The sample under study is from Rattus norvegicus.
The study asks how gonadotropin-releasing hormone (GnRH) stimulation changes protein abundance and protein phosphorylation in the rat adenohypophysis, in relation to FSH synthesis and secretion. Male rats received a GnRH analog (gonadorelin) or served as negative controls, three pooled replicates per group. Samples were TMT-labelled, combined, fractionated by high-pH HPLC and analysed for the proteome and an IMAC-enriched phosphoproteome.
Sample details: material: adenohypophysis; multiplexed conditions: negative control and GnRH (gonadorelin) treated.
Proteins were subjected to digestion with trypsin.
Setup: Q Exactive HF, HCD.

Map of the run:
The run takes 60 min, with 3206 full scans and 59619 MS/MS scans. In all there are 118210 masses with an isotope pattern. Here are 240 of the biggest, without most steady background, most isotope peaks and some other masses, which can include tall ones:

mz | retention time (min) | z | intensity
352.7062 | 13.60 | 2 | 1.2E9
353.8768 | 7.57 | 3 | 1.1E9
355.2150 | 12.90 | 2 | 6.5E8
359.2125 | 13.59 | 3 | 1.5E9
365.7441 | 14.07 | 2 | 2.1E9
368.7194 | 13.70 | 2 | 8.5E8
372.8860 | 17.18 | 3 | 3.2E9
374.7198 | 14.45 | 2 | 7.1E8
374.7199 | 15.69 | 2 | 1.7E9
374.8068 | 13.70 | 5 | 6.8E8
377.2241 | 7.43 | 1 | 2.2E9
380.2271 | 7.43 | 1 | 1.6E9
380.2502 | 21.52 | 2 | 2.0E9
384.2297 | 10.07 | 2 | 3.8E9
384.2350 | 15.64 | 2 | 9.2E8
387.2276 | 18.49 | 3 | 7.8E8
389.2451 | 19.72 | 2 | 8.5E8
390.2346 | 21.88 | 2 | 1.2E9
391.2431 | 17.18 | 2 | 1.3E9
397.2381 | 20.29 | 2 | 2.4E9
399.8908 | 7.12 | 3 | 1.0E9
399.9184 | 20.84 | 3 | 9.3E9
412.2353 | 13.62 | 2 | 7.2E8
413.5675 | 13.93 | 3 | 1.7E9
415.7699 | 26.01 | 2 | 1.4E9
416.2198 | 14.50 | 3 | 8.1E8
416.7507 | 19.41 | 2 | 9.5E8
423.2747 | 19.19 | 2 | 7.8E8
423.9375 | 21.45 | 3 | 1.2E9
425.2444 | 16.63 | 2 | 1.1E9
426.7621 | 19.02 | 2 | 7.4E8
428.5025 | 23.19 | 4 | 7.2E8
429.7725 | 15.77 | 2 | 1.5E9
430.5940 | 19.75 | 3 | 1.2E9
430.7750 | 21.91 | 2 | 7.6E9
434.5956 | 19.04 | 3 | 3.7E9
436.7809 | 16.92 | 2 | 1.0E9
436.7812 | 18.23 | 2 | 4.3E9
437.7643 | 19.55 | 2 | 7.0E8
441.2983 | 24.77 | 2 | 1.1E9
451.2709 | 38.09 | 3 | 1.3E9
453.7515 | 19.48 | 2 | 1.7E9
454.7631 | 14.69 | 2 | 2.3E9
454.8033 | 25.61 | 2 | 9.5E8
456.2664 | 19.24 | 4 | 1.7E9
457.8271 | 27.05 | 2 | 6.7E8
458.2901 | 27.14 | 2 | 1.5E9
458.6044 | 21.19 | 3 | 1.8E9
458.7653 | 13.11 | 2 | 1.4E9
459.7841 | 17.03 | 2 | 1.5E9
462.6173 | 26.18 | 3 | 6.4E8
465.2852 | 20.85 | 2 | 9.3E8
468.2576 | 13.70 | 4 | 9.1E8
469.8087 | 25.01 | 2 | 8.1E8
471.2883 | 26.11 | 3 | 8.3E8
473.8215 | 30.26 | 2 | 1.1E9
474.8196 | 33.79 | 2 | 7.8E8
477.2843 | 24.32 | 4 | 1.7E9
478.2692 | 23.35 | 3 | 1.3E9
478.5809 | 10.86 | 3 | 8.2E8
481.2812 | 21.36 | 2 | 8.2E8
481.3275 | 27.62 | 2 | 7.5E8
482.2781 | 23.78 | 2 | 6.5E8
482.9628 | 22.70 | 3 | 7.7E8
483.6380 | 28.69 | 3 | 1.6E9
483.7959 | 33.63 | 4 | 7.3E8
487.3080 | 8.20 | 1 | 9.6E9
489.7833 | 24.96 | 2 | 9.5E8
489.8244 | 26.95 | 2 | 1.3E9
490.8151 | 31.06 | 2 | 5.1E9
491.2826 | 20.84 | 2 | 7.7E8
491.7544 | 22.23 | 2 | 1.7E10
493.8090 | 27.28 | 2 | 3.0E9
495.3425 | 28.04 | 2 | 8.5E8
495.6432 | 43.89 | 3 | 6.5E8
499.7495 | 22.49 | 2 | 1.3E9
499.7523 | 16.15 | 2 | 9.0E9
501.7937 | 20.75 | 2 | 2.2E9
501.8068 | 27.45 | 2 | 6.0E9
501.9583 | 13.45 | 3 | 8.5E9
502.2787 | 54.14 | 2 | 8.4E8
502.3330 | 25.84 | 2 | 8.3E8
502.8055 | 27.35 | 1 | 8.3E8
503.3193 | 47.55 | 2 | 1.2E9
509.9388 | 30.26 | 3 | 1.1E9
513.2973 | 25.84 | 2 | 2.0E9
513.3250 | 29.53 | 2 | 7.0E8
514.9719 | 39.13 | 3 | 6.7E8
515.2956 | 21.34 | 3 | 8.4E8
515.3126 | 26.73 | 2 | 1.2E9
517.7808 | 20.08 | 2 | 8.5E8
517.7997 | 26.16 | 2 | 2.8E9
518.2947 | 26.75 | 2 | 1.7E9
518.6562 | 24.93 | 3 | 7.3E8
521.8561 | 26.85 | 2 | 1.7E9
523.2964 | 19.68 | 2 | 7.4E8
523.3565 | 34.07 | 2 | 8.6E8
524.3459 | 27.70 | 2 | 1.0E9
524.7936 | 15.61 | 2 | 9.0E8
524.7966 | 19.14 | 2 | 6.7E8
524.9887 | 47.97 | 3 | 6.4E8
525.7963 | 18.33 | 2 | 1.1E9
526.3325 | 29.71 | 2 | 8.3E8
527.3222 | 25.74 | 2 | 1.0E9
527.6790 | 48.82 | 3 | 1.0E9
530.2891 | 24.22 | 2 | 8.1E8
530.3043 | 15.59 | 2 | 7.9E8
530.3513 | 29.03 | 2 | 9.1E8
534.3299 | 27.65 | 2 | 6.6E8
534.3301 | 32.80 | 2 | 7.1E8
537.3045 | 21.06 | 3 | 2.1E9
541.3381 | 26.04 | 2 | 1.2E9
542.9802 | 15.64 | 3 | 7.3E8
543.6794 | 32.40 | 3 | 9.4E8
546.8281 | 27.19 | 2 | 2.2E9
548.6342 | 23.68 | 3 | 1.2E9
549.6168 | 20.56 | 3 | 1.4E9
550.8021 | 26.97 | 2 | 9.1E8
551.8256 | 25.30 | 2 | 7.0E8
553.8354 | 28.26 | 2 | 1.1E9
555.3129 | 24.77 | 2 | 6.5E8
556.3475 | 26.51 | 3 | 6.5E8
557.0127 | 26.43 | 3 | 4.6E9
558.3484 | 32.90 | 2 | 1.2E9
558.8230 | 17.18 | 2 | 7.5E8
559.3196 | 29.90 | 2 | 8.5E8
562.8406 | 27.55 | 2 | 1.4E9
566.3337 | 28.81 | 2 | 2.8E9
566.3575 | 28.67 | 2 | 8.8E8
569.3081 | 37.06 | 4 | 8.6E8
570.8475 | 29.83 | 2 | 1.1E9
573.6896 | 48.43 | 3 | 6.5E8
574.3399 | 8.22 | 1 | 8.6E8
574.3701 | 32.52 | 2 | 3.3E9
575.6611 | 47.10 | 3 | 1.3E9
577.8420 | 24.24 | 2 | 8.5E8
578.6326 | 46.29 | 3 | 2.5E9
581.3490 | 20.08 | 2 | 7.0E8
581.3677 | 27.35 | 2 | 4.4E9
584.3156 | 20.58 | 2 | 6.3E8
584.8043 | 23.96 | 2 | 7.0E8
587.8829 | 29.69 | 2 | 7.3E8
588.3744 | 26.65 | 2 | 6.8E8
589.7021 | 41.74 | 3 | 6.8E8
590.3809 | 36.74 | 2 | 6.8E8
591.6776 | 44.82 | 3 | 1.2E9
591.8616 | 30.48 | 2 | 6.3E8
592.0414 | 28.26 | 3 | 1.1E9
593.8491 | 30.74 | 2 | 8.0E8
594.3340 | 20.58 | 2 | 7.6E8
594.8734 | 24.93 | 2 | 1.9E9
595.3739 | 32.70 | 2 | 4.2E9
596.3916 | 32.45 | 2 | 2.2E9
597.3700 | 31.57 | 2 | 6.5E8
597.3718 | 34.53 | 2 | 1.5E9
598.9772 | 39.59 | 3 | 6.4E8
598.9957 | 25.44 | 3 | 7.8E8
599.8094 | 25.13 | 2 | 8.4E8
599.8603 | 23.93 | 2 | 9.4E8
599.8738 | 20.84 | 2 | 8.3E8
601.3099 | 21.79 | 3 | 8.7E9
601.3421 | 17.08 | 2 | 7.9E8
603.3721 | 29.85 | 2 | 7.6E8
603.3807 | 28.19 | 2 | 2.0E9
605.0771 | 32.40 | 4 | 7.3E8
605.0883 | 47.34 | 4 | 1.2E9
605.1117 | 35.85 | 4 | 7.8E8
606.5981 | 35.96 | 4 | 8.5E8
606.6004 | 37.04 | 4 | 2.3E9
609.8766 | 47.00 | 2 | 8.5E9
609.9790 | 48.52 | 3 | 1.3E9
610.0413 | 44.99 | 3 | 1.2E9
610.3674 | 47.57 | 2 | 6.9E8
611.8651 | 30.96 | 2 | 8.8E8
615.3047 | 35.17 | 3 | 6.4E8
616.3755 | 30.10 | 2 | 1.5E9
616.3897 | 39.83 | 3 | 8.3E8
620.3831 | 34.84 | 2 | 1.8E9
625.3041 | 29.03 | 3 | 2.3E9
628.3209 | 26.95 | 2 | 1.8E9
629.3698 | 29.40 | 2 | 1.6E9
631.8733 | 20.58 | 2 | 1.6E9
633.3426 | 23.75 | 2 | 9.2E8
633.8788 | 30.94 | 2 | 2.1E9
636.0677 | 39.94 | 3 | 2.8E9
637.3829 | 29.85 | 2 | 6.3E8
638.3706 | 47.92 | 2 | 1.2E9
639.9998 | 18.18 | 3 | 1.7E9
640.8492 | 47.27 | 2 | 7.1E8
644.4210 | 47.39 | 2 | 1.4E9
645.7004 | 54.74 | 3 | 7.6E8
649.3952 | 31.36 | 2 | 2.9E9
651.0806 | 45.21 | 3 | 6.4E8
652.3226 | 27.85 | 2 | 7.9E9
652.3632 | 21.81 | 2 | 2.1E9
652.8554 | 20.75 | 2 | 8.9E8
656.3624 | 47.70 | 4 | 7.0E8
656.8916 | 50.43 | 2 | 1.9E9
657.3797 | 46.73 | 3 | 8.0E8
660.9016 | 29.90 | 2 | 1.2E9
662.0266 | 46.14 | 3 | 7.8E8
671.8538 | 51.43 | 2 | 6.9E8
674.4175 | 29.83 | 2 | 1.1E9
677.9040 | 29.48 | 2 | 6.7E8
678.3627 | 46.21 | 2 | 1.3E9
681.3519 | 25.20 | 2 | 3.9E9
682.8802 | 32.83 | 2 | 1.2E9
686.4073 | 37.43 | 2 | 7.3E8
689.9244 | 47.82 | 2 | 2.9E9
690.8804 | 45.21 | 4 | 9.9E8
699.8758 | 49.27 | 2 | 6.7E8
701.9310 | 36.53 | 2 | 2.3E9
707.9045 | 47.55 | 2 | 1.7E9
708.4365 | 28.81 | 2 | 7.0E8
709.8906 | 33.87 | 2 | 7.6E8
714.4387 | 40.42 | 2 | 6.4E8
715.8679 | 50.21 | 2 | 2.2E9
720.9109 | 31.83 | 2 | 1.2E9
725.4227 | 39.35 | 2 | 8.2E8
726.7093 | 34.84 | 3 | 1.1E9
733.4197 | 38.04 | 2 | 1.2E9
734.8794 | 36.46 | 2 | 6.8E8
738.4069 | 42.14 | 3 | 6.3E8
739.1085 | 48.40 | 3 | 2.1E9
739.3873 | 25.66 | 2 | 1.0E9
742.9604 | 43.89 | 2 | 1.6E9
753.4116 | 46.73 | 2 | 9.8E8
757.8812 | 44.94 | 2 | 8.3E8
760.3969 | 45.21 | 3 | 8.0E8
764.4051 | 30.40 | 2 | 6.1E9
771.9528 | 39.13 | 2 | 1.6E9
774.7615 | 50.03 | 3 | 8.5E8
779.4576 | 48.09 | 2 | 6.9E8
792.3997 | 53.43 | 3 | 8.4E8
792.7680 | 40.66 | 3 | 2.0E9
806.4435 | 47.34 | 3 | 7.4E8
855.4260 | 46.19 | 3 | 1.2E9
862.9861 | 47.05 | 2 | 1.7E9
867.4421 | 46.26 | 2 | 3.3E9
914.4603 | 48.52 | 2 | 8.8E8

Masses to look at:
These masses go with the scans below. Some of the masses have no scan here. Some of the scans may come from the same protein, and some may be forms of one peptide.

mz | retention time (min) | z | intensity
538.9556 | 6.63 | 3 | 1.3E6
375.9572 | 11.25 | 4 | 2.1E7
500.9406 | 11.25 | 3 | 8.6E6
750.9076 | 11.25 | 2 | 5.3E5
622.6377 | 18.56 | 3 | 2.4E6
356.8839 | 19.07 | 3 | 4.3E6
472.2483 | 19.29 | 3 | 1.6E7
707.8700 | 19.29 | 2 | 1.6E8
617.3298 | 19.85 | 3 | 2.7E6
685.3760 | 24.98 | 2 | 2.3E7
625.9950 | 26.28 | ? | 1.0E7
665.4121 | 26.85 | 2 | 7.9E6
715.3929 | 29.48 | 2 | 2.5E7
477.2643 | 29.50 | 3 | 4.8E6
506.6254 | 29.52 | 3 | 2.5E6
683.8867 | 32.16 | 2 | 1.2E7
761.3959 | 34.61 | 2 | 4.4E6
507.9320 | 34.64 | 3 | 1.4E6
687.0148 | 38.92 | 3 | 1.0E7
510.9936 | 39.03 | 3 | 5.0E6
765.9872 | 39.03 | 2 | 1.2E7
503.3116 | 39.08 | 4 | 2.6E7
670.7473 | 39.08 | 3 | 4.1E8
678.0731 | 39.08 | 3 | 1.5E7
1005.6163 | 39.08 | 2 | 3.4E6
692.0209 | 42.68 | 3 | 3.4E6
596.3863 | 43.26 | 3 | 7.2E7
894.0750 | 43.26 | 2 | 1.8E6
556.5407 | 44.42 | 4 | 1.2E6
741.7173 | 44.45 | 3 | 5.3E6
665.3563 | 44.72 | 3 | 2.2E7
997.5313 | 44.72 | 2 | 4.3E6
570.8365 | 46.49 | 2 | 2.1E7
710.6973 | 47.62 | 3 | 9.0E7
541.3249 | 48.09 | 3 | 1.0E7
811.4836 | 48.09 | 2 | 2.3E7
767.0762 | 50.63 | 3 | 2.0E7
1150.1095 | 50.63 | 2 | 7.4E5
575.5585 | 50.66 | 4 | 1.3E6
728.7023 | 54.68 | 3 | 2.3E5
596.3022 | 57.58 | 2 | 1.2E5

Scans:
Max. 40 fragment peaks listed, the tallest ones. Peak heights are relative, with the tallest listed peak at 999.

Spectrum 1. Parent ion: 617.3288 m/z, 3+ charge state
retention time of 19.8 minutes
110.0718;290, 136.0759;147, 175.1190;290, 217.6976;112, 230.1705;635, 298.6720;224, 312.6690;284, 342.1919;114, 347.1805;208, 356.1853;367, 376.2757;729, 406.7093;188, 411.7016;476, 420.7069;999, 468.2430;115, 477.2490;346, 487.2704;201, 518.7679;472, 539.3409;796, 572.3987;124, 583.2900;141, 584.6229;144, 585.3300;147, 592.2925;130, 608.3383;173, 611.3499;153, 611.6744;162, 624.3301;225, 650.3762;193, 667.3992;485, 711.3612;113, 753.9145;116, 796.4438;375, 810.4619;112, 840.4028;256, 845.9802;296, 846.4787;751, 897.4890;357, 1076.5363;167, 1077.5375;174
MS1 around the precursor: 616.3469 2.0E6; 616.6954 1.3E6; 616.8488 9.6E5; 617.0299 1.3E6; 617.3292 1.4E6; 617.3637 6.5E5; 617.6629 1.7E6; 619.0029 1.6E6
Leading candidate: (tmt)-QEHSELTEQYK(tmt) (0.99)
Annotation: 110.0718 = immonium H; 136.0759 = immonium Y; 230.1705 = whole tag; 312.6690 = b3^2; 347.1805 = b4-H2O^2; 356.1853 = b4^2; 376.2757 = y1; 411.7016 = b5-H2O^2; 420.7069 = b5^2; 468.2430 = b6-H2O^2; 477.2490 = b6^2; 487.2704 = b2; 518.7679 = b7-H2O^2; 539.3409 = y2; 583.2900 = b8-H2O^2; 592.2925 = b8^2; 624.3301 = b3; 650.3762 = y3-NH3; 667.3992 = y3; 711.3612 = b4; 796.4438 = y4; 840.4028 = b5; 897.4890 = y5

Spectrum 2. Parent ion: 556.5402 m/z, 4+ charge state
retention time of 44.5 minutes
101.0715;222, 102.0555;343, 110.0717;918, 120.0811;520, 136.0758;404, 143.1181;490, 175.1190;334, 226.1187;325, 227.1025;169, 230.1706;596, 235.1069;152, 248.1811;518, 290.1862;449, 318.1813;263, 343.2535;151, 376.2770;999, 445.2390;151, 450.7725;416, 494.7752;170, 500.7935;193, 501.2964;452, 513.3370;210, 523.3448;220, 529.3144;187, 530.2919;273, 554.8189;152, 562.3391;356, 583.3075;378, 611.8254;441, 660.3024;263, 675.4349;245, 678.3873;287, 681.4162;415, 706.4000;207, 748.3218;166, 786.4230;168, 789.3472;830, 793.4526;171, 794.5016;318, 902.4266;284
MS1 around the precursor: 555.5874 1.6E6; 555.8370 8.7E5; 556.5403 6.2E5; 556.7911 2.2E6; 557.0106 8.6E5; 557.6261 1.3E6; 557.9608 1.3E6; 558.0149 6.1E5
Leading candidate: (tmt)-DGEEEIVYAVDFNHK(tmt) (0.99)
Annotation: 102.0555 = immonium E; 110.0717 = immonium H; 120.0811 = immonium F; 136.0758 = immonium Y; 230.1706 = whole tag; 376.2770 = y1; 445.2390 = y5^2; 494.7752 = y6^2; 513.3370 = y2; 530.2919 = y7^2; 611.8254 = y8^2; 660.3024 = b4; 789.3472 = b5; 902.4266 = b6

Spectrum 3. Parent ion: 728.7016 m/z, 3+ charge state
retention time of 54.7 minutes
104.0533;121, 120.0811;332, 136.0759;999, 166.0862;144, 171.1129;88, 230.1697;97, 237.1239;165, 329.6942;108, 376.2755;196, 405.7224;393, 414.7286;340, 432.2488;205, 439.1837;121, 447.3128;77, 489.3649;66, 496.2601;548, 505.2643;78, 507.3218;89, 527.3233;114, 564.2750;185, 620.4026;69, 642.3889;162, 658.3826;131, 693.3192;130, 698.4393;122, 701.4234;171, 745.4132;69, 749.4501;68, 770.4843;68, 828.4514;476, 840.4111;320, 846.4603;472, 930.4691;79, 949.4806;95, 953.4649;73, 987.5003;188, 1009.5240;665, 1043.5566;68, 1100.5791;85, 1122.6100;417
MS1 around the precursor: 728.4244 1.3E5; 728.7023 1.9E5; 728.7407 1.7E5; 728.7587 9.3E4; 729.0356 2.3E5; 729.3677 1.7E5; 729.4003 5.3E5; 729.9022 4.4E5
Leading candidate: (tmt)-PAEPTDFLMLFEGSTSGR (0.85)
Annotation: 104.0533 = immonium M; 120.0811 = immonium F; 230.1697 = whole tag; 564.2750 = y6; 693.3192 = y7; 953.4649 = y9; 987.5003 = b7; 1100.5791 = b8

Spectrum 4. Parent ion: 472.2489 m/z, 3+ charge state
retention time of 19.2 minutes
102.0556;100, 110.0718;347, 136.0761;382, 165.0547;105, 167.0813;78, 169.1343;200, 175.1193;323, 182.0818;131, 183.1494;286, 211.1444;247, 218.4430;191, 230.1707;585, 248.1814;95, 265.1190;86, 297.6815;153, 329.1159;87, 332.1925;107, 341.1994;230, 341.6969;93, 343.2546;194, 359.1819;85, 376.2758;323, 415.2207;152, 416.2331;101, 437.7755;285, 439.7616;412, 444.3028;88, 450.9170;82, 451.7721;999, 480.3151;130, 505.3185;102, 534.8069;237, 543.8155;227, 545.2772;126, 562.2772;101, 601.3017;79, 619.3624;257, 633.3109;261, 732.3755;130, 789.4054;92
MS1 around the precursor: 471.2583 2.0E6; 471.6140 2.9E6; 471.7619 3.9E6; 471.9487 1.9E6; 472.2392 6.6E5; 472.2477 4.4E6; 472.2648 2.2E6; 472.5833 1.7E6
Leading candidate: (tmt)-GEEK(tmt)PSM(ox)Y (0.99)
Annotation: 102.0556 = immonium E; 136.0761 = immonium Y; 182.0818 = y1; 230.1707 = whole tag; 265.1190 = y2-CH4SO; 329.1159 = y2; 416.2331 = b2; 450.9170 = parent-CH4SO^3; 451.7721 = b4^2; 534.8069 = b6-H2O^2; 543.8155 = b6^2; 545.2772 = b3

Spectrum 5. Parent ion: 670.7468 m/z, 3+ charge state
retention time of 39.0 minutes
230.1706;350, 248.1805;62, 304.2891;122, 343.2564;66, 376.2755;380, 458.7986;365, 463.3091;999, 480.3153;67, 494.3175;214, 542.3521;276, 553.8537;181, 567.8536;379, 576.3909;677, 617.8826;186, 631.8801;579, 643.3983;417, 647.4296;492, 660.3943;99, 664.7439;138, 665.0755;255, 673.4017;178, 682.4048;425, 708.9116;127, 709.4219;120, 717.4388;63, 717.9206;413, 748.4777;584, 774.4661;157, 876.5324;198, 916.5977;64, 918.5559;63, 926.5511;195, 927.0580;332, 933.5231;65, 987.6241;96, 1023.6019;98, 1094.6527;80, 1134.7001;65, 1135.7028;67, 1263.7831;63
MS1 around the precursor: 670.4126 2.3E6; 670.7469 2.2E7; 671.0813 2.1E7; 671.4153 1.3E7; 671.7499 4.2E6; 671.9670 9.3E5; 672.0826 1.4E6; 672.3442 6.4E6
Leading candidate: (tmt)-TK(tmt)VEAFQTAISK(tmt) (0.99)
Annotation: 230.1706 = whole tag; 376.2755 = y1; 458.7986 = b4^2; 463.3091 = y2; 494.3175 = b5^2; 567.8536 = b6^2; 576.3909 = y3; 631.8801 = b7^2; 647.4296 = y4; 664.7439 = parent-H2O^3; 665.0755 = parent-NH3^3; 673.4017 = b8-H2O^2; 682.4048 = b8^2; 708.9116 = b9-H2O^2; 717.9206 = b9^2; 748.4777 = y5; 774.4661 = b10^2; 876.5324 = y6; 916.5977 = b4; 987.6241 = b5; 1023.6019 = y7; 1094.6527 = y8; 1134.7001 = b6; 1135.7028 = b6 iso1

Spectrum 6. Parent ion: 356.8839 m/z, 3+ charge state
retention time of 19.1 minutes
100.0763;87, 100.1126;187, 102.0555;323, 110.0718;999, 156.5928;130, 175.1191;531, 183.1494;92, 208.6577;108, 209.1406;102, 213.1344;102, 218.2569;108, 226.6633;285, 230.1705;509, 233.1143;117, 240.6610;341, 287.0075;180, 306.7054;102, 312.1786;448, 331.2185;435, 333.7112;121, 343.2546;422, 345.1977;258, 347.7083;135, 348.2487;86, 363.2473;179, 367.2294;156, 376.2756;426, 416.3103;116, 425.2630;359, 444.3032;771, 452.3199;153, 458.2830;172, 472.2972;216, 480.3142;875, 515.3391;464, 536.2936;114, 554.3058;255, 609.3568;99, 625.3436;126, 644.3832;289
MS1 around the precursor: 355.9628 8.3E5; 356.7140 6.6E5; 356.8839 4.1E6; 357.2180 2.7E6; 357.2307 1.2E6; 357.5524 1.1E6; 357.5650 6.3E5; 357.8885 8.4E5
Leading candidate: (tmt)-TIAELHR (0.99)
Annotation: 102.0555 = immonium E; 110.0718 = immonium H; 156.5928 = y2^2; 175.1191 = y1; 213.1344 = y3^2; 230.1705 = whole tag; 312.1786 = y2; 331.2185 = b1; 416.3103 = a2; 425.2630 = y3; 444.3032 = b2; 515.3391 = b3; 536.2936 = y4-H2O; 554.3058 = y4; 625.3436 = y5; 644.3832 = b4

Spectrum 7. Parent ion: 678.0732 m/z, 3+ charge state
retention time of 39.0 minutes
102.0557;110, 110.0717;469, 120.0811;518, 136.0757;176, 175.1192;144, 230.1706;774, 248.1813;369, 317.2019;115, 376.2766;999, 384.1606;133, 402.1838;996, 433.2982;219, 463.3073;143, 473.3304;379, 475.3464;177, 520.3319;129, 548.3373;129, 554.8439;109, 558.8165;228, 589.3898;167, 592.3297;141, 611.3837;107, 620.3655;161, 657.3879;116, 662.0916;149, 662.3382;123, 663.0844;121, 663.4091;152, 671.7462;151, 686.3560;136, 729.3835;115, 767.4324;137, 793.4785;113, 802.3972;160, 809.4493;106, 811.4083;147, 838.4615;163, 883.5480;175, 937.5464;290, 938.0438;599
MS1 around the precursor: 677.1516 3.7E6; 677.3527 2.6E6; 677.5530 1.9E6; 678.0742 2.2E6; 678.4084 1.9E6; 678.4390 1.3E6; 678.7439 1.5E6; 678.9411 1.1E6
Leading candidate: (tmt)-NK(tmt)TAGETAPGALSK(tmt) (0.30); (tmt)-TK(tmt)VEAFQTAISK(tmt) plus a sodium ion in place of a proton (+21.982 Da), site not determined (0.20)
The evidence is split between these peptides.
Annotation (best match): 102.0557 = immonium E; 230.1706 = whole tag; 376.2766 = y1; 463.3073 = y2

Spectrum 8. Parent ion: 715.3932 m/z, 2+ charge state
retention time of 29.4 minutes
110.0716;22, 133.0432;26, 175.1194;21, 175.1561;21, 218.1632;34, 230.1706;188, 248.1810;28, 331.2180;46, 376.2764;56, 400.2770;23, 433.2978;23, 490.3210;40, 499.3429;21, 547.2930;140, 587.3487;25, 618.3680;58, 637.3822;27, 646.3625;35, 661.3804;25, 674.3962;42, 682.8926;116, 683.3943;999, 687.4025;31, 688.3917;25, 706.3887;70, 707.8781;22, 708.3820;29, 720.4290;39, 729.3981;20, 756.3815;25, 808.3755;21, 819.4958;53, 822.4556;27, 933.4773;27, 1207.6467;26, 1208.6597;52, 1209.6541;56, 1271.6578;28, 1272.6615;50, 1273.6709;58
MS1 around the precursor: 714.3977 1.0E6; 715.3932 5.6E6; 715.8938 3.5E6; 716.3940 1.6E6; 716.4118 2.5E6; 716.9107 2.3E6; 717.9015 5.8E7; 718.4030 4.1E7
Leading candidate: (tmt)-TTDVM(ox)FGGK(tmt) (0.99)
Annotation: 230.1706 = whole tag; 331.2180 = b1; 376.2764 = y1; 433.2978 = y2; 490.3210 = y3; 547.2930 = b3; 618.3680 = a4; 637.3822 = y4; 646.3625 = b4; 683.3943 = parent-CH4SO^2; 706.3887 = parent-H2O^2; 720.4290 = y5-CH4SO; 729.3981 = b5-CH4SO; 819.4958 = y6-CH4SO

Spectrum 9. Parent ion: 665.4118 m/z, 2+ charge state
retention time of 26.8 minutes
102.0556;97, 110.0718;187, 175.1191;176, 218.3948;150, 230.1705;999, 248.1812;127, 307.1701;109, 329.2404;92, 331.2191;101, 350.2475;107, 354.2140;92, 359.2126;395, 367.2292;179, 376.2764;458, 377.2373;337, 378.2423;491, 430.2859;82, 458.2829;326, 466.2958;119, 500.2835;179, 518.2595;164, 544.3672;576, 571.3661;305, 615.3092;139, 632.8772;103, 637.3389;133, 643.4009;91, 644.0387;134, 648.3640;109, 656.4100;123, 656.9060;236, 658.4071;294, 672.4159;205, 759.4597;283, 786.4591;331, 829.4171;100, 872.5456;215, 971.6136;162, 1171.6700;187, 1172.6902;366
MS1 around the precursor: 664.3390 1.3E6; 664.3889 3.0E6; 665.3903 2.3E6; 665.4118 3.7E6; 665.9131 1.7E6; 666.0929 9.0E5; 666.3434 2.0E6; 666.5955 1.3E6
Leading candidate: (tmt)-EVLTNPAK(tmt) (0.99)
Annotation: 102.0556 = immonium E; 230.1705 = whole tag; 331.2191 = a1; 359.2126 = b1; 376.2764 = y1; 430.2859 = a2; 458.2829 = b2; 544.3672 = y3; 571.3661 = b3; 656.4100 = parent-H2O^2; 656.9060 = parent-NH3^2; 658.4071 = y4; 672.4159 = b4; 759.4597 = y5; 786.4591 = b5; 872.5456 = y6; 971.6136 = y7

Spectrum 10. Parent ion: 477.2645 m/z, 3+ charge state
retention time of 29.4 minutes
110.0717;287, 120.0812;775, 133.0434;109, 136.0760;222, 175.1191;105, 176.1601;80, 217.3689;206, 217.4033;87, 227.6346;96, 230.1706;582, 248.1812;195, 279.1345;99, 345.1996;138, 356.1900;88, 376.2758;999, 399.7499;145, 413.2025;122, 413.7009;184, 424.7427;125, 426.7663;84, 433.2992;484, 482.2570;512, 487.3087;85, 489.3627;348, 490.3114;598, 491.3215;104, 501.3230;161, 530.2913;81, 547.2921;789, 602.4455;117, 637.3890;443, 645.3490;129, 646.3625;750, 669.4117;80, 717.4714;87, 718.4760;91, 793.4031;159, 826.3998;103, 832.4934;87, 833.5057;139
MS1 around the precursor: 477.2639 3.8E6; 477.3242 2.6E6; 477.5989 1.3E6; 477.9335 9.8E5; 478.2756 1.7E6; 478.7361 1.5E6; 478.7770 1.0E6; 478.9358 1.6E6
The same neutral mass as scan 8, in a different charge state and at about the same time. Recurring here: scan 8's b3, b4, y1, y2 and y4.
Leading candidate: (tmt)-TTDVM(ox)FGGK(tmt) (0.99)
Annotation: 120.0812 = immonium F; 230.1706 = whole tag; 376.2758 = y1; 433.2992 = y2; 547.2921 = b3; 637.3890 = y4; 646.3625 = b4; 793.4031 = b5

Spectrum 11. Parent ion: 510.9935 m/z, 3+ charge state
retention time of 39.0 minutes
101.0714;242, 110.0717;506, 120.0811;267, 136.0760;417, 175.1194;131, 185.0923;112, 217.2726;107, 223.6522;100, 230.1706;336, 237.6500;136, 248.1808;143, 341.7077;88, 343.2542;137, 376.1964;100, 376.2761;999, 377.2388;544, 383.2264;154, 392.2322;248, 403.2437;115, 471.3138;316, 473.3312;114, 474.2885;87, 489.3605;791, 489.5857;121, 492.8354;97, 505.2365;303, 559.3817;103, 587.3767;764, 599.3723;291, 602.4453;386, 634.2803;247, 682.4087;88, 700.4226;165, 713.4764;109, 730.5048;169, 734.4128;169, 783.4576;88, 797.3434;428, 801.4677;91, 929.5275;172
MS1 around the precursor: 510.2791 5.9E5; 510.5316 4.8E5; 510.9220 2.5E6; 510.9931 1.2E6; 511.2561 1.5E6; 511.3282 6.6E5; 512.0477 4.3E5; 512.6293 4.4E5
Leading candidate: (tmt)-LQQTTQLIK(tmt) (0.99)
Annotation: 101.0714 = immonium Q; 230.1706 = whole tag; 343.2542 = b1; 376.2761 = y1; 471.3138 = b2; 489.3605 = y2; 599.3723 = b3; 602.4453 = y3; 682.4087 = b4-H2O; 700.4226 = b4; 713.4764 = y4-NH3; 730.5048 = y4; 783.4576 = b5-H2O; 801.4677 = b5; 929.5275 = b6
Likely interfering peptide: (tmt)-FPLM(ox)YEENSR (3+, m/z 510.92): 175.1194 = y1; 376.1964 = y3; 474.2885 = b2; 505.2365 = y4; 587.3767 = b3; 634.2803 = y5; 734.4128 = b4; 797.3434 = y6

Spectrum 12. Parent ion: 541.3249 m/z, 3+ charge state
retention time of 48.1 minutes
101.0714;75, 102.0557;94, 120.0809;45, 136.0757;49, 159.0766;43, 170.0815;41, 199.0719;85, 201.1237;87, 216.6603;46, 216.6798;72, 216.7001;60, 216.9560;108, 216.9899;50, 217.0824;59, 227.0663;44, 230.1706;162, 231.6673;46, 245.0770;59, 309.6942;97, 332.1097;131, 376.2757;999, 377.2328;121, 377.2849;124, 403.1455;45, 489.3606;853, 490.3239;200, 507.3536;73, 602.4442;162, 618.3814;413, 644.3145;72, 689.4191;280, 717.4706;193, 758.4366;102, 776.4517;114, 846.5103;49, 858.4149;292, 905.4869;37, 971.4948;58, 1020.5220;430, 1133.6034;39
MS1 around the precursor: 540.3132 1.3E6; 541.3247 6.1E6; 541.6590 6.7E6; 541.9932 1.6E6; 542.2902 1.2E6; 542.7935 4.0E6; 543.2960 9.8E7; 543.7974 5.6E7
Leading candidate: (tmt)-FIQASEDLLK(tmt) (0.99)
Annotation: 101.0714 = immonium Q; 102.0557 = immonium E; 120.0809 = immonium F; 159.0766 = int(AS); 199.0719 = int(SE-H2O); 217.0824 = int(SE); 227.0663 = int(ED-H2O); 230.1706 = whole tag; 245.0770 = int(ED); 332.1097 = int(SED); 376.2757 = y1; 403.1455 = int(ASED); 489.3606 = y2; 490.3239 = b2; 602.4442 = y3; 618.3814 = b3; 689.4191 = b4; 717.4706 = y4; 758.4366 = b5-H2O; 776.4517 = b5; 846.5103 = y5; 905.4869 = b6; 1020.5220 = b7; 1133.6034 = b8

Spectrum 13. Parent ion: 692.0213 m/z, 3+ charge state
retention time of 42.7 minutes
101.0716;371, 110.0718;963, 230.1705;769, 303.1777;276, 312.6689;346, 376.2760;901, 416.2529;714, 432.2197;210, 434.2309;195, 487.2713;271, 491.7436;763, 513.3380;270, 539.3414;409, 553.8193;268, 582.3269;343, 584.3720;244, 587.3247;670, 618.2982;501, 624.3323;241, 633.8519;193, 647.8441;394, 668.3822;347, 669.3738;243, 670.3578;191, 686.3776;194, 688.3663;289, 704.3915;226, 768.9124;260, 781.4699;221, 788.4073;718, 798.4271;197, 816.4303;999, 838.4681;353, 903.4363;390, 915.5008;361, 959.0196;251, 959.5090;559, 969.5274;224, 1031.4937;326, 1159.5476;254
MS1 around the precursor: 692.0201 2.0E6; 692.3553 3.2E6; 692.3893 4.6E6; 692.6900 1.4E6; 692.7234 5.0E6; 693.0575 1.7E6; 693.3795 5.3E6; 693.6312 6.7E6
Leading candidate: (tmt)-DIETQVQQDGLWEAGR (0.99)
Annotation: 101.0716 = immonium Q; 230.1705 = whole tag; 303.1777 = y3; 432.2197 = y4; 587.3247 = b3; 618.2982 = y5; 670.3578 = b4-H2O; 688.3663 = b4; 788.4073 = y7; 798.4271 = b5-H2O; 816.4303 = b5; 903.4363 = y8; 915.5008 = b6; 1031.4937 = y9; 1159.5476 = y10

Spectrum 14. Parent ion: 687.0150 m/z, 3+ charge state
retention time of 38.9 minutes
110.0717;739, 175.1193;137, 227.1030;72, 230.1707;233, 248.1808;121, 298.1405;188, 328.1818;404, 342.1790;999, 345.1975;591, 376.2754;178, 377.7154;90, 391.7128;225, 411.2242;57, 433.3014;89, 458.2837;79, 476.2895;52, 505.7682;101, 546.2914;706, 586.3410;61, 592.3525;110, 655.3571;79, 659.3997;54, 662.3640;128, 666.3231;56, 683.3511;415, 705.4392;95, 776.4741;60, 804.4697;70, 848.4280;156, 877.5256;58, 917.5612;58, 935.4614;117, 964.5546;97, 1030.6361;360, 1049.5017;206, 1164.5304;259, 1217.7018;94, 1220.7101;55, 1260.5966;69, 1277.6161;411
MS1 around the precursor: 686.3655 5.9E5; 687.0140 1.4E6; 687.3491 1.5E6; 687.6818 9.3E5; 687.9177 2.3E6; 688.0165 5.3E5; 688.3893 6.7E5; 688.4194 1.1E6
Leading candidate: (tmt)-MANHVLDNSGEWSLTR (0.99)
Annotation: 110.0717 = immonium H; 175.1193 = y1; 230.1707 = whole tag; 342.1790 = b4^2; 391.7128 = b5^2; 505.7682 = b7^2; 546.2914 = b3; 655.3571 = a4; 662.3640 = y5; 666.3231 = b4-NH3; 683.3511 = b4; 848.4280 = y7; 935.4614 = y8; 1049.5017 = y9; 1164.5304 = y10; 1260.5966 = y11-NH3; 1277.6161 = y11

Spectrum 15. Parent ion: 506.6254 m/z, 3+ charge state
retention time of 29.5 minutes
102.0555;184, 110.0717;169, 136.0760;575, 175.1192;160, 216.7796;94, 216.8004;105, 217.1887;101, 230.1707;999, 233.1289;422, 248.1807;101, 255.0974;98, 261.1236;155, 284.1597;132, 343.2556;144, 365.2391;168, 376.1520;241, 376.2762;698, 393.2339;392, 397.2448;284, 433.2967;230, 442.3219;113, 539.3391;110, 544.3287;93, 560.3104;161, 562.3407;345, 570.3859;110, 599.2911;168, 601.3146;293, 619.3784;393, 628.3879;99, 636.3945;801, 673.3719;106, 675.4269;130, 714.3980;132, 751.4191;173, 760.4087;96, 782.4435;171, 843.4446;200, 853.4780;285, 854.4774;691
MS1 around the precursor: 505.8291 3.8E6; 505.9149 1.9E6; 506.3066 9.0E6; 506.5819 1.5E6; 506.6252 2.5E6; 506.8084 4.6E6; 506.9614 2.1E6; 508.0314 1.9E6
Leading candidate: (tmt)-QENIELGEK(tmt) (0.98)
Annotation: 102.0555 = immonium E; 230.1707 = whole tag; 376.2762 = y1; 544.3287 = y3-H2O; 562.3407 = y3; 601.3146 = b3; 675.4269 = y4; 714.3980 = b4; 843.4446 = b5

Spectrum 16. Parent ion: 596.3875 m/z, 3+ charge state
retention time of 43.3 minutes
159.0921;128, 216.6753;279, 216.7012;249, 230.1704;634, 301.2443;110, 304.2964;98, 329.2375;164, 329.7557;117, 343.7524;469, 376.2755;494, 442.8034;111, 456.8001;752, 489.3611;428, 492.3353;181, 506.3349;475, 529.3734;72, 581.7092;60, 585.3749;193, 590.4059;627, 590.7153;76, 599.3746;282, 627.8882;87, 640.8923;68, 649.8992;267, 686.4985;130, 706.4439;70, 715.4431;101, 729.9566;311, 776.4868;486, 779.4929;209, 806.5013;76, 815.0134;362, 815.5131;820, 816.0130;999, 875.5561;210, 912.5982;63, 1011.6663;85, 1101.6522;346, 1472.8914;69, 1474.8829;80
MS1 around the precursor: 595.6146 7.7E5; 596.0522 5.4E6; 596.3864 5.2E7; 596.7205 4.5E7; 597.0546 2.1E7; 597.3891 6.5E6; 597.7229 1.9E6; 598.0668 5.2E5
Leading candidate: (tmt)-VK(tmt)PEVWTLK(tmt) (0.99)
Annotation: 159.0921 = immonium W; 230.1704 = whole tag; 301.2443 = a1; 329.2375 = b1; 343.7524 = b2^2; 376.2755 = y1; 456.8001 = b4^2; 489.3611 = y2; 506.3349 = b5^2; 590.4059 = y3; 590.7153 = parent-NH3^3; 599.3746 = b6^2; 640.8923 = b7-H2O^2; 649.8992 = b7^2; 686.4985 = b2; 706.4439 = b8^2; 729.9566 = y8^2; 776.4868 = y4; 875.5561 = y5; 912.5982 = b4; 1011.6663 = b5; 1101.6522 = y7

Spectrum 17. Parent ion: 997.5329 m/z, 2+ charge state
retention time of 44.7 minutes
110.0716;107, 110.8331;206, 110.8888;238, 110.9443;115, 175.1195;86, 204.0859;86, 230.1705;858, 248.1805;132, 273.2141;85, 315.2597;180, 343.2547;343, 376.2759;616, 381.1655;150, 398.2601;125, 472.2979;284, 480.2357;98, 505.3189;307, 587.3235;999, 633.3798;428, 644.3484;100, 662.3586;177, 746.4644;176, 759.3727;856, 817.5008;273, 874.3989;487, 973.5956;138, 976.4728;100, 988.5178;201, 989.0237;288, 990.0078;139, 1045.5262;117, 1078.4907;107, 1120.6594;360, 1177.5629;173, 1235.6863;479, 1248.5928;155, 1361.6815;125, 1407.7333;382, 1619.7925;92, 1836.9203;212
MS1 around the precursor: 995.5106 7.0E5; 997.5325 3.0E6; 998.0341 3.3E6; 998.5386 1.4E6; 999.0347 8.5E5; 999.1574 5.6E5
Leading candidate: (tmt)-IEDGN(deam)DFGVAIQEK(tmt) (0.99)
Annotation: 230.1705 = whole tag; 315.2597 = a1; 343.2547 = b1; 376.2759 = y1; 472.2979 = b2; 505.3189 = y2; 587.3235 = b3; 633.3798 = y3; 644.3484 = b4; 746.4644 = y4; 759.3727 = b5; 817.5008 = y5; 874.3989 = b6; 973.5956 = y7; 988.5178 = parent-H2O^2; 989.0237 = parent-NH3^2; 1078.4907 = b8; 1120.6594 = y8; 1177.5629 = b9; 1235.6863 = y9; 1248.5928 = b10; 1361.6815 = b11; 1407.7333 = y11

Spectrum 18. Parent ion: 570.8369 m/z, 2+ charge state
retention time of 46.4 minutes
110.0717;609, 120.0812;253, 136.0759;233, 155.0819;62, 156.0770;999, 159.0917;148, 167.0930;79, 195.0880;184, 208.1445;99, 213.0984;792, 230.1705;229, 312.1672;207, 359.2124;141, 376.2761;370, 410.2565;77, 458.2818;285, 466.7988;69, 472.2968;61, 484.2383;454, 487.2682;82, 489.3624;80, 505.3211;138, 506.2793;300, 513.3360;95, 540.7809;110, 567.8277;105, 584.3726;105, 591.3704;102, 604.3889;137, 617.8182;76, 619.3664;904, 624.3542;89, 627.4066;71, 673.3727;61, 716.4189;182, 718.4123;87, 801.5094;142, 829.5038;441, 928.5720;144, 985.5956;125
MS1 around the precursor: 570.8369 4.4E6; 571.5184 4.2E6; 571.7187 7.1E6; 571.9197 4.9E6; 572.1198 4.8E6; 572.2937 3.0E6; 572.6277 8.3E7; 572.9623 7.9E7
Leading candidate: (tmt)-EFLPIVGH (0.99)
Annotation: 110.0717 = immonium H; 120.0812 = immonium F; 156.0770 = y1; 195.0880 = y2-H2O; 213.0984 = y2; 230.1705 = whole tag; 312.1672 = y3; 359.2124 = b1; 506.2793 = b2; 591.3704 = a3; 619.3664 = b3; 716.4189 = b4; 801.5094 = a5; 829.5038 = b5; 928.5720 = b6; 985.5956 = b7

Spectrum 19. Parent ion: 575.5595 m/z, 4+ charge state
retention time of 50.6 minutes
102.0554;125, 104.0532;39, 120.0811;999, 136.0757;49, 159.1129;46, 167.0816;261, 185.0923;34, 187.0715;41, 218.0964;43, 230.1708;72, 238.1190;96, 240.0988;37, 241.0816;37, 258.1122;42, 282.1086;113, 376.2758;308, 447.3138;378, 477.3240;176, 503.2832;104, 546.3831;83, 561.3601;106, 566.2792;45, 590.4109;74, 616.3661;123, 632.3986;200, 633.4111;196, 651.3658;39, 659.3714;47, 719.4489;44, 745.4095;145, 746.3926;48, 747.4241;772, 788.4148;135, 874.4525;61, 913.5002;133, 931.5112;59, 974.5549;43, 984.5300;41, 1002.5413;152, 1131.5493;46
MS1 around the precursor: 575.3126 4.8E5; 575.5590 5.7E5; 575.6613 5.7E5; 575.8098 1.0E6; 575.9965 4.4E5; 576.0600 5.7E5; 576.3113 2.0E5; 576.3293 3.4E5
Leading candidate: (tmt)-SWIEEQEMGSFLSVAK(tmt) (0.99)
Annotation: 102.0554 = immonium E; 104.0532 = immonium M; 120.0811 = immonium F; 230.1708 = whole tag; 376.2758 = y1; 447.3138 = y2; 503.2832 = b2; 546.3831 = y3; 616.3661 = b3; 633.4111 = y4; 745.4095 = b4; 874.4525 = b5; 1131.5493 = b7
Likely interfering peptide: (tmt)-FPNAEFAEITK(tmt) (3+, m/z 575.66): 477.3240 = y2; 590.4109 = y3; 659.3714 = b4; 719.4489 = y4; 788.4148 = b5

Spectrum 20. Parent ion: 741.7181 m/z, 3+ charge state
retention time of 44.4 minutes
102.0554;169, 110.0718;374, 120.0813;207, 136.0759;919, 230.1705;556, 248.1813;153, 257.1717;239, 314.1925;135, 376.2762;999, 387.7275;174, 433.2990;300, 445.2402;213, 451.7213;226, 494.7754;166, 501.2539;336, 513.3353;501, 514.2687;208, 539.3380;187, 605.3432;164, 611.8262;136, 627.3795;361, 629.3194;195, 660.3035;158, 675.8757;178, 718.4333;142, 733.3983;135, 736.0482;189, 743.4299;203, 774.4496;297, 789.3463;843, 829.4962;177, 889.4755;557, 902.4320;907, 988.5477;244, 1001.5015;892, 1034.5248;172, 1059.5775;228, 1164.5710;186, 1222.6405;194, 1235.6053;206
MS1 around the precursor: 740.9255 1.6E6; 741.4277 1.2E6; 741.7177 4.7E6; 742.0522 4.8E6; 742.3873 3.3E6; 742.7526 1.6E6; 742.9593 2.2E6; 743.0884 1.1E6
Same neutral mass as scan 2, in a different charge state and at about the same time. Shared peaks include scan 2's b4, b5, b6, y1, y2, y5^2, y6^2 and y8^2.
Leading candidate: (tmt)-DGEEEIVYAVDFNHK(tmt) (0.99)
Annotation: 102.0554 = immonium E; 110.0718 = immonium H; 120.0813 = immonium F; 136.0759 = immonium Y; 230.1705 = whole tag; 257.1717 = y2^2; 314.1925 = y3^2; 376.2762 = y1; 387.7275 = y4^2; 445.2402 = y5^2; 494.7754 = y6^2; 513.3353 = y2; 611.8262 = y8^2; 627.3795 = y3; 660.3035 = b4; 736.0482 = parent-NH3^3; 774.4496 = y4; 789.3463 = b5; 889.4755 = y5; 902.4320 = b6; 988.5477 = y6; 1001.5015 = b7; 1059.5775 = y7; 1164.5710 = b8; 1222.6405 = y8; 1235.6053 = b9

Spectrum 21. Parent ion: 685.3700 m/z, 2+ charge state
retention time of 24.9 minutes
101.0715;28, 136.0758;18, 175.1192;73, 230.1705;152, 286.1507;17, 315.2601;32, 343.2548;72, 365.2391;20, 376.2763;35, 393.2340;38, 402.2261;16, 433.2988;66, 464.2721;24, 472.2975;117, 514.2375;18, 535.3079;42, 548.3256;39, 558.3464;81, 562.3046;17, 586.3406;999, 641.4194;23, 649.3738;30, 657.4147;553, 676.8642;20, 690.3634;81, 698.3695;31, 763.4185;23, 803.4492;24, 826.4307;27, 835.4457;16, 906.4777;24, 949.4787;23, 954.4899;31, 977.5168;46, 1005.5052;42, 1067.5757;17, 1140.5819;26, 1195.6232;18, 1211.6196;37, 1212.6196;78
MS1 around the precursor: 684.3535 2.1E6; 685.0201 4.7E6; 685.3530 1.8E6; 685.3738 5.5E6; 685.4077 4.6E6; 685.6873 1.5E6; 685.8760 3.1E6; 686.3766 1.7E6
Leading candidate: (tmt)-YAAYQQLQR (0.90)
Annotation: 101.0715 = immonium Q; 136.0758 = immonium Y; 175.1192 = y1; 230.1705 = whole tag; 286.1507 = y2-NH3; 365.2391 = a1; 393.2340 = b1; 464.2721 = b2; 535.3079 = b3; 676.8642 = parent-NH3^2; 698.3695 = b4; 826.4307 = b5; 835.4457 = y6; 906.4777 = y7; 954.4899 = b6; 977.5168 = y8; 1067.5757 = b7; 1195.6232 = b8

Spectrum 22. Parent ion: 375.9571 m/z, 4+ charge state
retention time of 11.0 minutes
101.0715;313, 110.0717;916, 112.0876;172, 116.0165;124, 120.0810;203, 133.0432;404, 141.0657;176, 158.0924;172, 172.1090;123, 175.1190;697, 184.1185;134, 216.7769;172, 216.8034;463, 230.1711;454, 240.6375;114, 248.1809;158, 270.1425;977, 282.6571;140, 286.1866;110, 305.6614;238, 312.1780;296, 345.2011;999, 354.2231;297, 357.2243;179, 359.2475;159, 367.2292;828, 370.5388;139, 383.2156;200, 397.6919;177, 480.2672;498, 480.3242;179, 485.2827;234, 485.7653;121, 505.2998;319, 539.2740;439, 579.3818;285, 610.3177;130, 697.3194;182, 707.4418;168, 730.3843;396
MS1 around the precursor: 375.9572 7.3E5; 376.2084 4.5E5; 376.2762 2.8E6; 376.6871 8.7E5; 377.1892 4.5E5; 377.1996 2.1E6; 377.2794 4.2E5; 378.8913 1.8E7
Leading candidate: (tmt)-HIVQPGC(cam)PAHR (0.99)
Annotation: 101.0715 = immonium Q; 110.0717 = immonium H; 112.0876 = immonium R-NH3; 133.0432 = immonium C(cam); 158.0924 = y1-NH3; 175.1190 = y1; 184.1185 = b1^2; 230.1711 = whole tag; 240.6375 = y4^2; 312.1780 = y2; 354.2231 = b4^2; 367.2292 = b1; 383.2156 = y3; 397.6919 = y7^2; 480.2672 = y4; 579.3818 = b3; 697.3194 = y6; 707.4418 = b4

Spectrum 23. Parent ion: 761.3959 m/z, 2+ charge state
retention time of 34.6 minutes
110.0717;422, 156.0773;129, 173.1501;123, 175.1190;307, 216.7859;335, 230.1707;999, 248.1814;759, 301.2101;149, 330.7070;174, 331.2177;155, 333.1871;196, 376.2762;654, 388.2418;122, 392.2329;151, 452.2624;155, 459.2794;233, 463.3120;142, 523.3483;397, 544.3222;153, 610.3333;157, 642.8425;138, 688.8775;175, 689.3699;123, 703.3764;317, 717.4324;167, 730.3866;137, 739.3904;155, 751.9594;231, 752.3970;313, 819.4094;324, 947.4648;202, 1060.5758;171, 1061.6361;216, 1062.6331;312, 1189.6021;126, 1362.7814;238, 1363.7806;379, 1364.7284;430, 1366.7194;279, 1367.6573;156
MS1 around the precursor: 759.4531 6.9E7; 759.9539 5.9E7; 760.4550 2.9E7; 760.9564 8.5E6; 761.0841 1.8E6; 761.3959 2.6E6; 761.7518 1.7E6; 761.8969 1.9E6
Leading candidate: (tmt)-TMLEDQLEGTR (0.99)
Annotation: 175.1190 = y1; 230.1707 = whole tag; 331.2177 = b1; 333.1871 = y3; 703.3764 = y6; 752.3970 = parent-H2O^2; 819.4094 = b5; 947.4648 = b6; 1060.5758 = b7; 1189.6021 = b8

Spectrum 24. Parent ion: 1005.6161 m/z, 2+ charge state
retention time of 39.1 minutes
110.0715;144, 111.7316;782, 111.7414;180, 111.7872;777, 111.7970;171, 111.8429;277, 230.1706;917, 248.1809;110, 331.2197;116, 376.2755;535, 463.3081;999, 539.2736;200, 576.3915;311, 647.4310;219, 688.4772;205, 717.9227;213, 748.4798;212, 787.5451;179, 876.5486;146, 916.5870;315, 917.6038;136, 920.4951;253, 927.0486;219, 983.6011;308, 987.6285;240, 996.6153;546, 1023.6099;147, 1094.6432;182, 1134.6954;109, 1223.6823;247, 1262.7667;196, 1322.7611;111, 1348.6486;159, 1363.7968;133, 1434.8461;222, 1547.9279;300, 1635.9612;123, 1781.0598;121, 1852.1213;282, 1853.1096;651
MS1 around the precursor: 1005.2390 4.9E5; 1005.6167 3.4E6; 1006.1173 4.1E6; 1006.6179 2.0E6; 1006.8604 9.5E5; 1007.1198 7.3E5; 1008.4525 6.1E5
The same neutral mass as scan 5, at another charge and at about the same time. The peaks in common include that scan's y1, y2, y3, y4, y5, y6, y7 and y8.
Leading candidate: (tmt)-TK(tmt)VEAFQTAISK(tmt) (0.99)
Annotation: 230.1706 = whole tag; 331.2197 = b1; 376.2755 = y1; 463.3081 = y2; 576.3915 = y3; 647.4310 = y4; 688.4772 = b2; 717.9227 = b9^2; 748.4798 = y5; 787.5451 = b3; 876.5486 = y6; 916.5870 = b4; 987.6285 = b5; 996.6153 = parent-H2O^2; 1023.6099 = y7; 1094.6432 = y8; 1134.6954 = b6; 1223.6823 = y9; 1262.7667 = b7; 1322.7611 = y10; 1363.7968 = b8; 1434.8461 = b9; 1547.9279 = b10

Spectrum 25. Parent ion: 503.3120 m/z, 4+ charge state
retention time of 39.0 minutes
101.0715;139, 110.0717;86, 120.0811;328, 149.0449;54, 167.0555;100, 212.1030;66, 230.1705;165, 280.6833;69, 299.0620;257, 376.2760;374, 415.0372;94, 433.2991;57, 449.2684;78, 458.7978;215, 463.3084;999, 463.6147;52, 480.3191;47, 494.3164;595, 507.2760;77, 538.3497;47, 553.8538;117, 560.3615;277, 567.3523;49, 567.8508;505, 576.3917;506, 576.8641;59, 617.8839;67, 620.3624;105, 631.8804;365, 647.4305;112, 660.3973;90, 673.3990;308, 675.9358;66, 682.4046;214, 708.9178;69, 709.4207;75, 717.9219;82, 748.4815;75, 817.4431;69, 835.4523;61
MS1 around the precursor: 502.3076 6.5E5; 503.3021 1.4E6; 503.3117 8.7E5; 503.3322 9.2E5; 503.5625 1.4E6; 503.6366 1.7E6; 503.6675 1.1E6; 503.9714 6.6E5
The same neutral mass as scan 5, in a different charge state and at about the same time. Recurring here: that scan's b7^2, b8^2, b9^2, y1, y2, y3, y4 and y5.
Leading candidate: (tmt)-TK(tmt)VEAFQTAISK(tmt) (0.99)
Annotation: 101.0715 = immonium Q; 120.0811 = immonium F; 230.1705 = whole tag; 376.2760 = y1; 458.7978 = b4^2; 463.3084 = y2; 494.3164 = b5^2; 567.8508 = b6^2; 576.3917 = y3; 631.8804 = b7^2; 647.4305 = y4; 673.3990 = b8-H2O^2; 682.4046 = b8^2; 708.9178 = b9-H2O^2; 709.4207 = b9-H2O^2 iso1; 717.9219 = b9^2; 748.4815 = y5

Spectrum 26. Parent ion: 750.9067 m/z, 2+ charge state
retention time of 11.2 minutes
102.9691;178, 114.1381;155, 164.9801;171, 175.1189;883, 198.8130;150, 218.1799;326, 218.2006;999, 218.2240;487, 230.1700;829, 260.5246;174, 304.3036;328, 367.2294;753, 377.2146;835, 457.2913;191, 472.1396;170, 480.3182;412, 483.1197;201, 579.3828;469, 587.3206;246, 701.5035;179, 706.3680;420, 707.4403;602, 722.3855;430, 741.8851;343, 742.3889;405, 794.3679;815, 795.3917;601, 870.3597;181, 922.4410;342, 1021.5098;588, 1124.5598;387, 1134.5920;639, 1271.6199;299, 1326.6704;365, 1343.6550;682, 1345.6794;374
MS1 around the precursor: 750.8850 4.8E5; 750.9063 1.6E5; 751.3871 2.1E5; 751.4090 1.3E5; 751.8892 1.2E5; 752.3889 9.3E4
Same neutral mass as scan 22, at another charge and at about the same time. The peaks in common include scan 22's b1, b3, b4 and y1.
Leading candidate: (tmt)-HIVQPGC(cam)PAHR (0.95)
Annotation: 175.1189 = y1; 230.1700 = whole tag; 367.2294 = b1; 480.3182 = b2; 579.3828 = b3; 707.4403 = b4; 742.3889 = parent-NH3^2; 794.3679 = y7; 922.4410 = y8; 1021.5098 = y9; 1134.5920 = y10; 1326.6704 = b10

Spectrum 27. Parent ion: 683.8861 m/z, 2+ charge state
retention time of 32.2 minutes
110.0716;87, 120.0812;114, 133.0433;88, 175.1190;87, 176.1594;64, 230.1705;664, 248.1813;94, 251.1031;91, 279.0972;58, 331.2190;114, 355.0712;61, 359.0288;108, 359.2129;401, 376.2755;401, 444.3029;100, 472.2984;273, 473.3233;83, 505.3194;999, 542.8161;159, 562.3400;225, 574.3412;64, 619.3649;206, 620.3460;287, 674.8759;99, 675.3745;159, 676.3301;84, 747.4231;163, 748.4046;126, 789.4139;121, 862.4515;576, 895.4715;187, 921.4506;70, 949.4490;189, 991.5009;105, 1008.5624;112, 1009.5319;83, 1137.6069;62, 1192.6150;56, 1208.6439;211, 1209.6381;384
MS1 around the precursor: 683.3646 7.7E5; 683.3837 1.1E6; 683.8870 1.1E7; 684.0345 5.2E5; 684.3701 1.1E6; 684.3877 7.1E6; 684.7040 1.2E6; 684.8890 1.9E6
Leading candidate: (tmt)-ELMSATEK(tmt) (0.30)
Annotation: 230.1705 = whole tag; 331.2190 = a1; 359.2129 = b1; 376.2755 = y1; 444.3029 = a2; 472.2984 = b2; 505.3194 = y2; 674.8759 = parent-H2O^2; 675.3745 = parent-NH3^2; 862.4515 = b6; 895.4715 = y6; 991.5009 = b7; 1008.5624 = y7

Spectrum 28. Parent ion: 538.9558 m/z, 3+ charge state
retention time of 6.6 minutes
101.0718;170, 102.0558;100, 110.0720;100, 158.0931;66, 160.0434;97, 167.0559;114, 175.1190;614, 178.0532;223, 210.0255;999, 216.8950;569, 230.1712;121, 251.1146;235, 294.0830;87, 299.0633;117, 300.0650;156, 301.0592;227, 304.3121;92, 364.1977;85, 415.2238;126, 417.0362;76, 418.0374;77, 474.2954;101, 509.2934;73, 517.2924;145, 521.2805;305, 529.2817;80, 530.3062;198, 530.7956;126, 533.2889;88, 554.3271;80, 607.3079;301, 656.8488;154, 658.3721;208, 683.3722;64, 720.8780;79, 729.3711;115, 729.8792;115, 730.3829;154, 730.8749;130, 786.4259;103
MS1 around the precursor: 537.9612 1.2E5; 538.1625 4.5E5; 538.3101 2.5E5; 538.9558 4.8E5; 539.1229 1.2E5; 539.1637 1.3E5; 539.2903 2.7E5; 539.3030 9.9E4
Leading candidate: (tmt)-GRQEEQGAQVQR (0.99)
Annotation: 101.0718 = immonium Q; 102.0558 = immonium E; 158.0931 = y1-NH3; 175.1190 = y1; 230.1712 = whole tag; 415.2238 = b5^2; 530.3062 = y4; 533.2889 = parent-NH3^3; 554.3271 = b3-NH3; 607.3079 = b9^2; 656.8488 = b10^2; 658.3721 = y6; 683.3722 = b4-NH3; 720.8780 = b11^2; 786.4259 = y7

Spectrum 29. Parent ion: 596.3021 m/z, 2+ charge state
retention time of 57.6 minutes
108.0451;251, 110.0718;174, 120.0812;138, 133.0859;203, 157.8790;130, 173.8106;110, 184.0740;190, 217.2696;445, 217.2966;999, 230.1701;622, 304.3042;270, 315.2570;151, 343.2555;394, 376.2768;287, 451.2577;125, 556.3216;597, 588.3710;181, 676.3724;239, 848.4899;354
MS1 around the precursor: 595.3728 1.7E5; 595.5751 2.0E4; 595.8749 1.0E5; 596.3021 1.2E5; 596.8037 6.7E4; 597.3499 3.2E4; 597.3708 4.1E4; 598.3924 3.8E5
Leading candidate: unknown

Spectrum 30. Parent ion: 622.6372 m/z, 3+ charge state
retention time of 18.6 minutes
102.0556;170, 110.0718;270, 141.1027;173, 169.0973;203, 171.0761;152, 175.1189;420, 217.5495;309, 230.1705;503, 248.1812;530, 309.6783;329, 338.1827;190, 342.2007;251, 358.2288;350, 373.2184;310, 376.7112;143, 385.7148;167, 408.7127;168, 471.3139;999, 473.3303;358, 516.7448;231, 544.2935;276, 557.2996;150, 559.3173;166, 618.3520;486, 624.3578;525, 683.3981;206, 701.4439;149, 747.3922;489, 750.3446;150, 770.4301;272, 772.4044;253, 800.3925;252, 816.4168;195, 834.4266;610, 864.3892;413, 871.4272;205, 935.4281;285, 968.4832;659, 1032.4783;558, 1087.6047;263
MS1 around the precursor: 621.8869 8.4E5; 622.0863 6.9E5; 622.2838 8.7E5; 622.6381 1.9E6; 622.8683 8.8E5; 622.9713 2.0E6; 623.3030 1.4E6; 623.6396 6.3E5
Leading candidate: (tmt)-QLM(ox)ESPANEM(ox)TPTR (0.99)
Annotation: 102.0556 = immonium E; 141.1027 = int(PA-CO); 169.0973 = int(PA); 175.1189 = y1; 230.1705 = whole tag; 358.2288 = b1; 373.2184 = y3; 471.3139 = b2; 516.7448 = y9^2; 618.3520 = b3; 683.3981 = b4-CH4SO; 747.3922 = b4; 750.3446 = y6; 770.4301 = b5-CH4SO; 800.3925 = y7-CH4SO; 816.4168 = b5-H2O; 834.4266 = b5; 864.3892 = y7; 871.4272 = y8-CH4SO; 935.4281 = y8; 968.4832 = y9-CH4SO; 1032.4783 = y9

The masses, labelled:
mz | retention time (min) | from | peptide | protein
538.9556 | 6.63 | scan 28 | (tmt)-GRQEEQGAQVQR | Calcoco1
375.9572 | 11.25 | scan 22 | (tmt)-HIVQPGC(cam)PAHR | Dcakd
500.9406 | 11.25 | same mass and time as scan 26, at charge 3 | (tmt)-HIVQPGC(cam)PAHR | Dcakd
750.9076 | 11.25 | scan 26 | (tmt)-HIVQPGC(cam)PAHR | Dcakd
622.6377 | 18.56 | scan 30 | (tmt)-QLM(ox)ESPANEM(ox)TPTR | Lap3
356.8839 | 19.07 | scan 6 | (tmt)-TIAELHR | Calcoco1
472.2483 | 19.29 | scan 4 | (tmt)-GEEK(tmt)PSM(ox)Y | Psme2
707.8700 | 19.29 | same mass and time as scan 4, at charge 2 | (tmt)-GEEK(tmt)PSM(ox)Y | Psme2
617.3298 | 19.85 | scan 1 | (tmt)-QEHSELTEQYK(tmt) | Calcoco1
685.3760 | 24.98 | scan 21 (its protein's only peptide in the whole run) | (tmt)-YAAYQQLQR | Srxn1 (rests on one peptide)
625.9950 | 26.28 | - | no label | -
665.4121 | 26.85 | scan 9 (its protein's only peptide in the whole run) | (tmt)-EVLTNPAK(tmt) | Ndufaf7 (rests on one peptide)
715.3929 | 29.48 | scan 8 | (tmt)-TTDVM(ox)FGGK(tmt) | Ahcyl1
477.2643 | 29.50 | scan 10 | (tmt)-TTDVM(ox)FGGK(tmt) | Ahcyl1
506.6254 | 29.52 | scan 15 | (tmt)-QENIELGEK(tmt) | Txlng
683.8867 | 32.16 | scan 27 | (tmt)-ELMSATEK(tmt) (only a guess) | Cep131, if the peptide is right
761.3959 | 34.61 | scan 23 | (tmt)-TMLEDQLEGTR | Ccdc88a
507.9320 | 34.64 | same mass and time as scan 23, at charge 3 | (tmt)-TMLEDQLEGTR | Ccdc88a
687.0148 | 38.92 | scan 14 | (tmt)-MANHVLDNSGEWSLTR | Dcakd
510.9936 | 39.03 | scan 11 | (tmt)-LQQTTQLIK(tmt) | Txlng
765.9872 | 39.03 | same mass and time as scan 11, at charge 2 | (tmt)-LQQTTQLIK(tmt) | Txlng
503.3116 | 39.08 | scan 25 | (tmt)-TK(tmt)VEAFQTAISK(tmt) | Psme2
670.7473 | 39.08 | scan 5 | (tmt)-TK(tmt)VEAFQTAISK(tmt) | Psme2
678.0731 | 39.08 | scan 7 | (tmt)-NK(tmt)TAGETAPGALSK(tmt) (only a guess) | -
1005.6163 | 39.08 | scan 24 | (tmt)-TK(tmt)VEAFQTAISK(tmt) | Psme2
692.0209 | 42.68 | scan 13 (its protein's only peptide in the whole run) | (tmt)-DIETQVQQDGLWEAGR | H6pd (rests on one peptide)
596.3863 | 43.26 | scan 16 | (tmt)-VK(tmt)PEVWTLK(tmt) | Psme2
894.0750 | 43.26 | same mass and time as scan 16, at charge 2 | (tmt)-VK(tmt)PEVWTLK(tmt) | Psme2
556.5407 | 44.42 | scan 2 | (tmt)-DGEEEIVYAVDFNHK(tmt) | Cpsf2
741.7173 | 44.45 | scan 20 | (tmt)-DGEEEIVYAVDFNHK(tmt) | Cpsf2
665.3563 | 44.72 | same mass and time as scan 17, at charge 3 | (tmt)-IEDGN(deam)DFGVAIQEK(tmt) | Psme2
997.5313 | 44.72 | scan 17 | (tmt)-IEDGN(deam)DFGVAIQEK(tmt) | Psme2
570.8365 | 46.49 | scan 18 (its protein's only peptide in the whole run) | (tmt)-EFLPIVGH | Hyi (rests on one peptide)
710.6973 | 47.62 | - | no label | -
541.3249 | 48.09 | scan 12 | (tmt)-FIQASEDLLK(tmt) | Nme1
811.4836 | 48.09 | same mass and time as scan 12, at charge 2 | (tmt)-FIQASEDLLK(tmt) | Nme1
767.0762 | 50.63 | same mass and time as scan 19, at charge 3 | (tmt)-SWIEEQEMGSFLSVAK(tmt) | Lap3
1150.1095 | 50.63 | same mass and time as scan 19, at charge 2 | (tmt)-SWIEEQEMGSFLSVAK(tmt) | Lap3
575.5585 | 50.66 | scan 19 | (tmt)-SWIEEQEMGSFLSVAK(tmt) | Lap3
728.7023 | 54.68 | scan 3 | (tmt)-PAEPTDFLMLFEGSTSGR | Cep131
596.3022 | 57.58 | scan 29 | no label | -

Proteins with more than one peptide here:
- Scans 1, 6 and 28: 3 peptides of Calcium-binding and coiled-coil domain-containing protein 1 (Calcoco1, Q66HR5). These scans cover residues 193-203, 305-316 and 376-382 of its 691 residues.
- Scans 4, 5, 16, 17, 24 and 25: 4 peptides of Proteasome activator complex subunit 2 (Psme2, Q63798). These scans cover residues 106-114, 131-144, 154-165 and 231-238 of its 238 residues.
- Scans 11 and 15: 2 peptides of Taxilin gamma (Txlng, A0A0G2QC39). These scans cover residues 270-278 and 311-319 of its 530 residues.
- Scans 14, 22 and 26: 2 peptides of Dephospho-CoA kinase domain-containing protein (Dcakd, Q6AY55). These scans cover residues 37-47 and 171-186 of its 240 residues.
- Scans 19 and 30: 2 peptides of Cytosol aminopeptidase (Lap3, Q68FS4). These scans cover residues 201-214 and 238-253 of its 519 residues.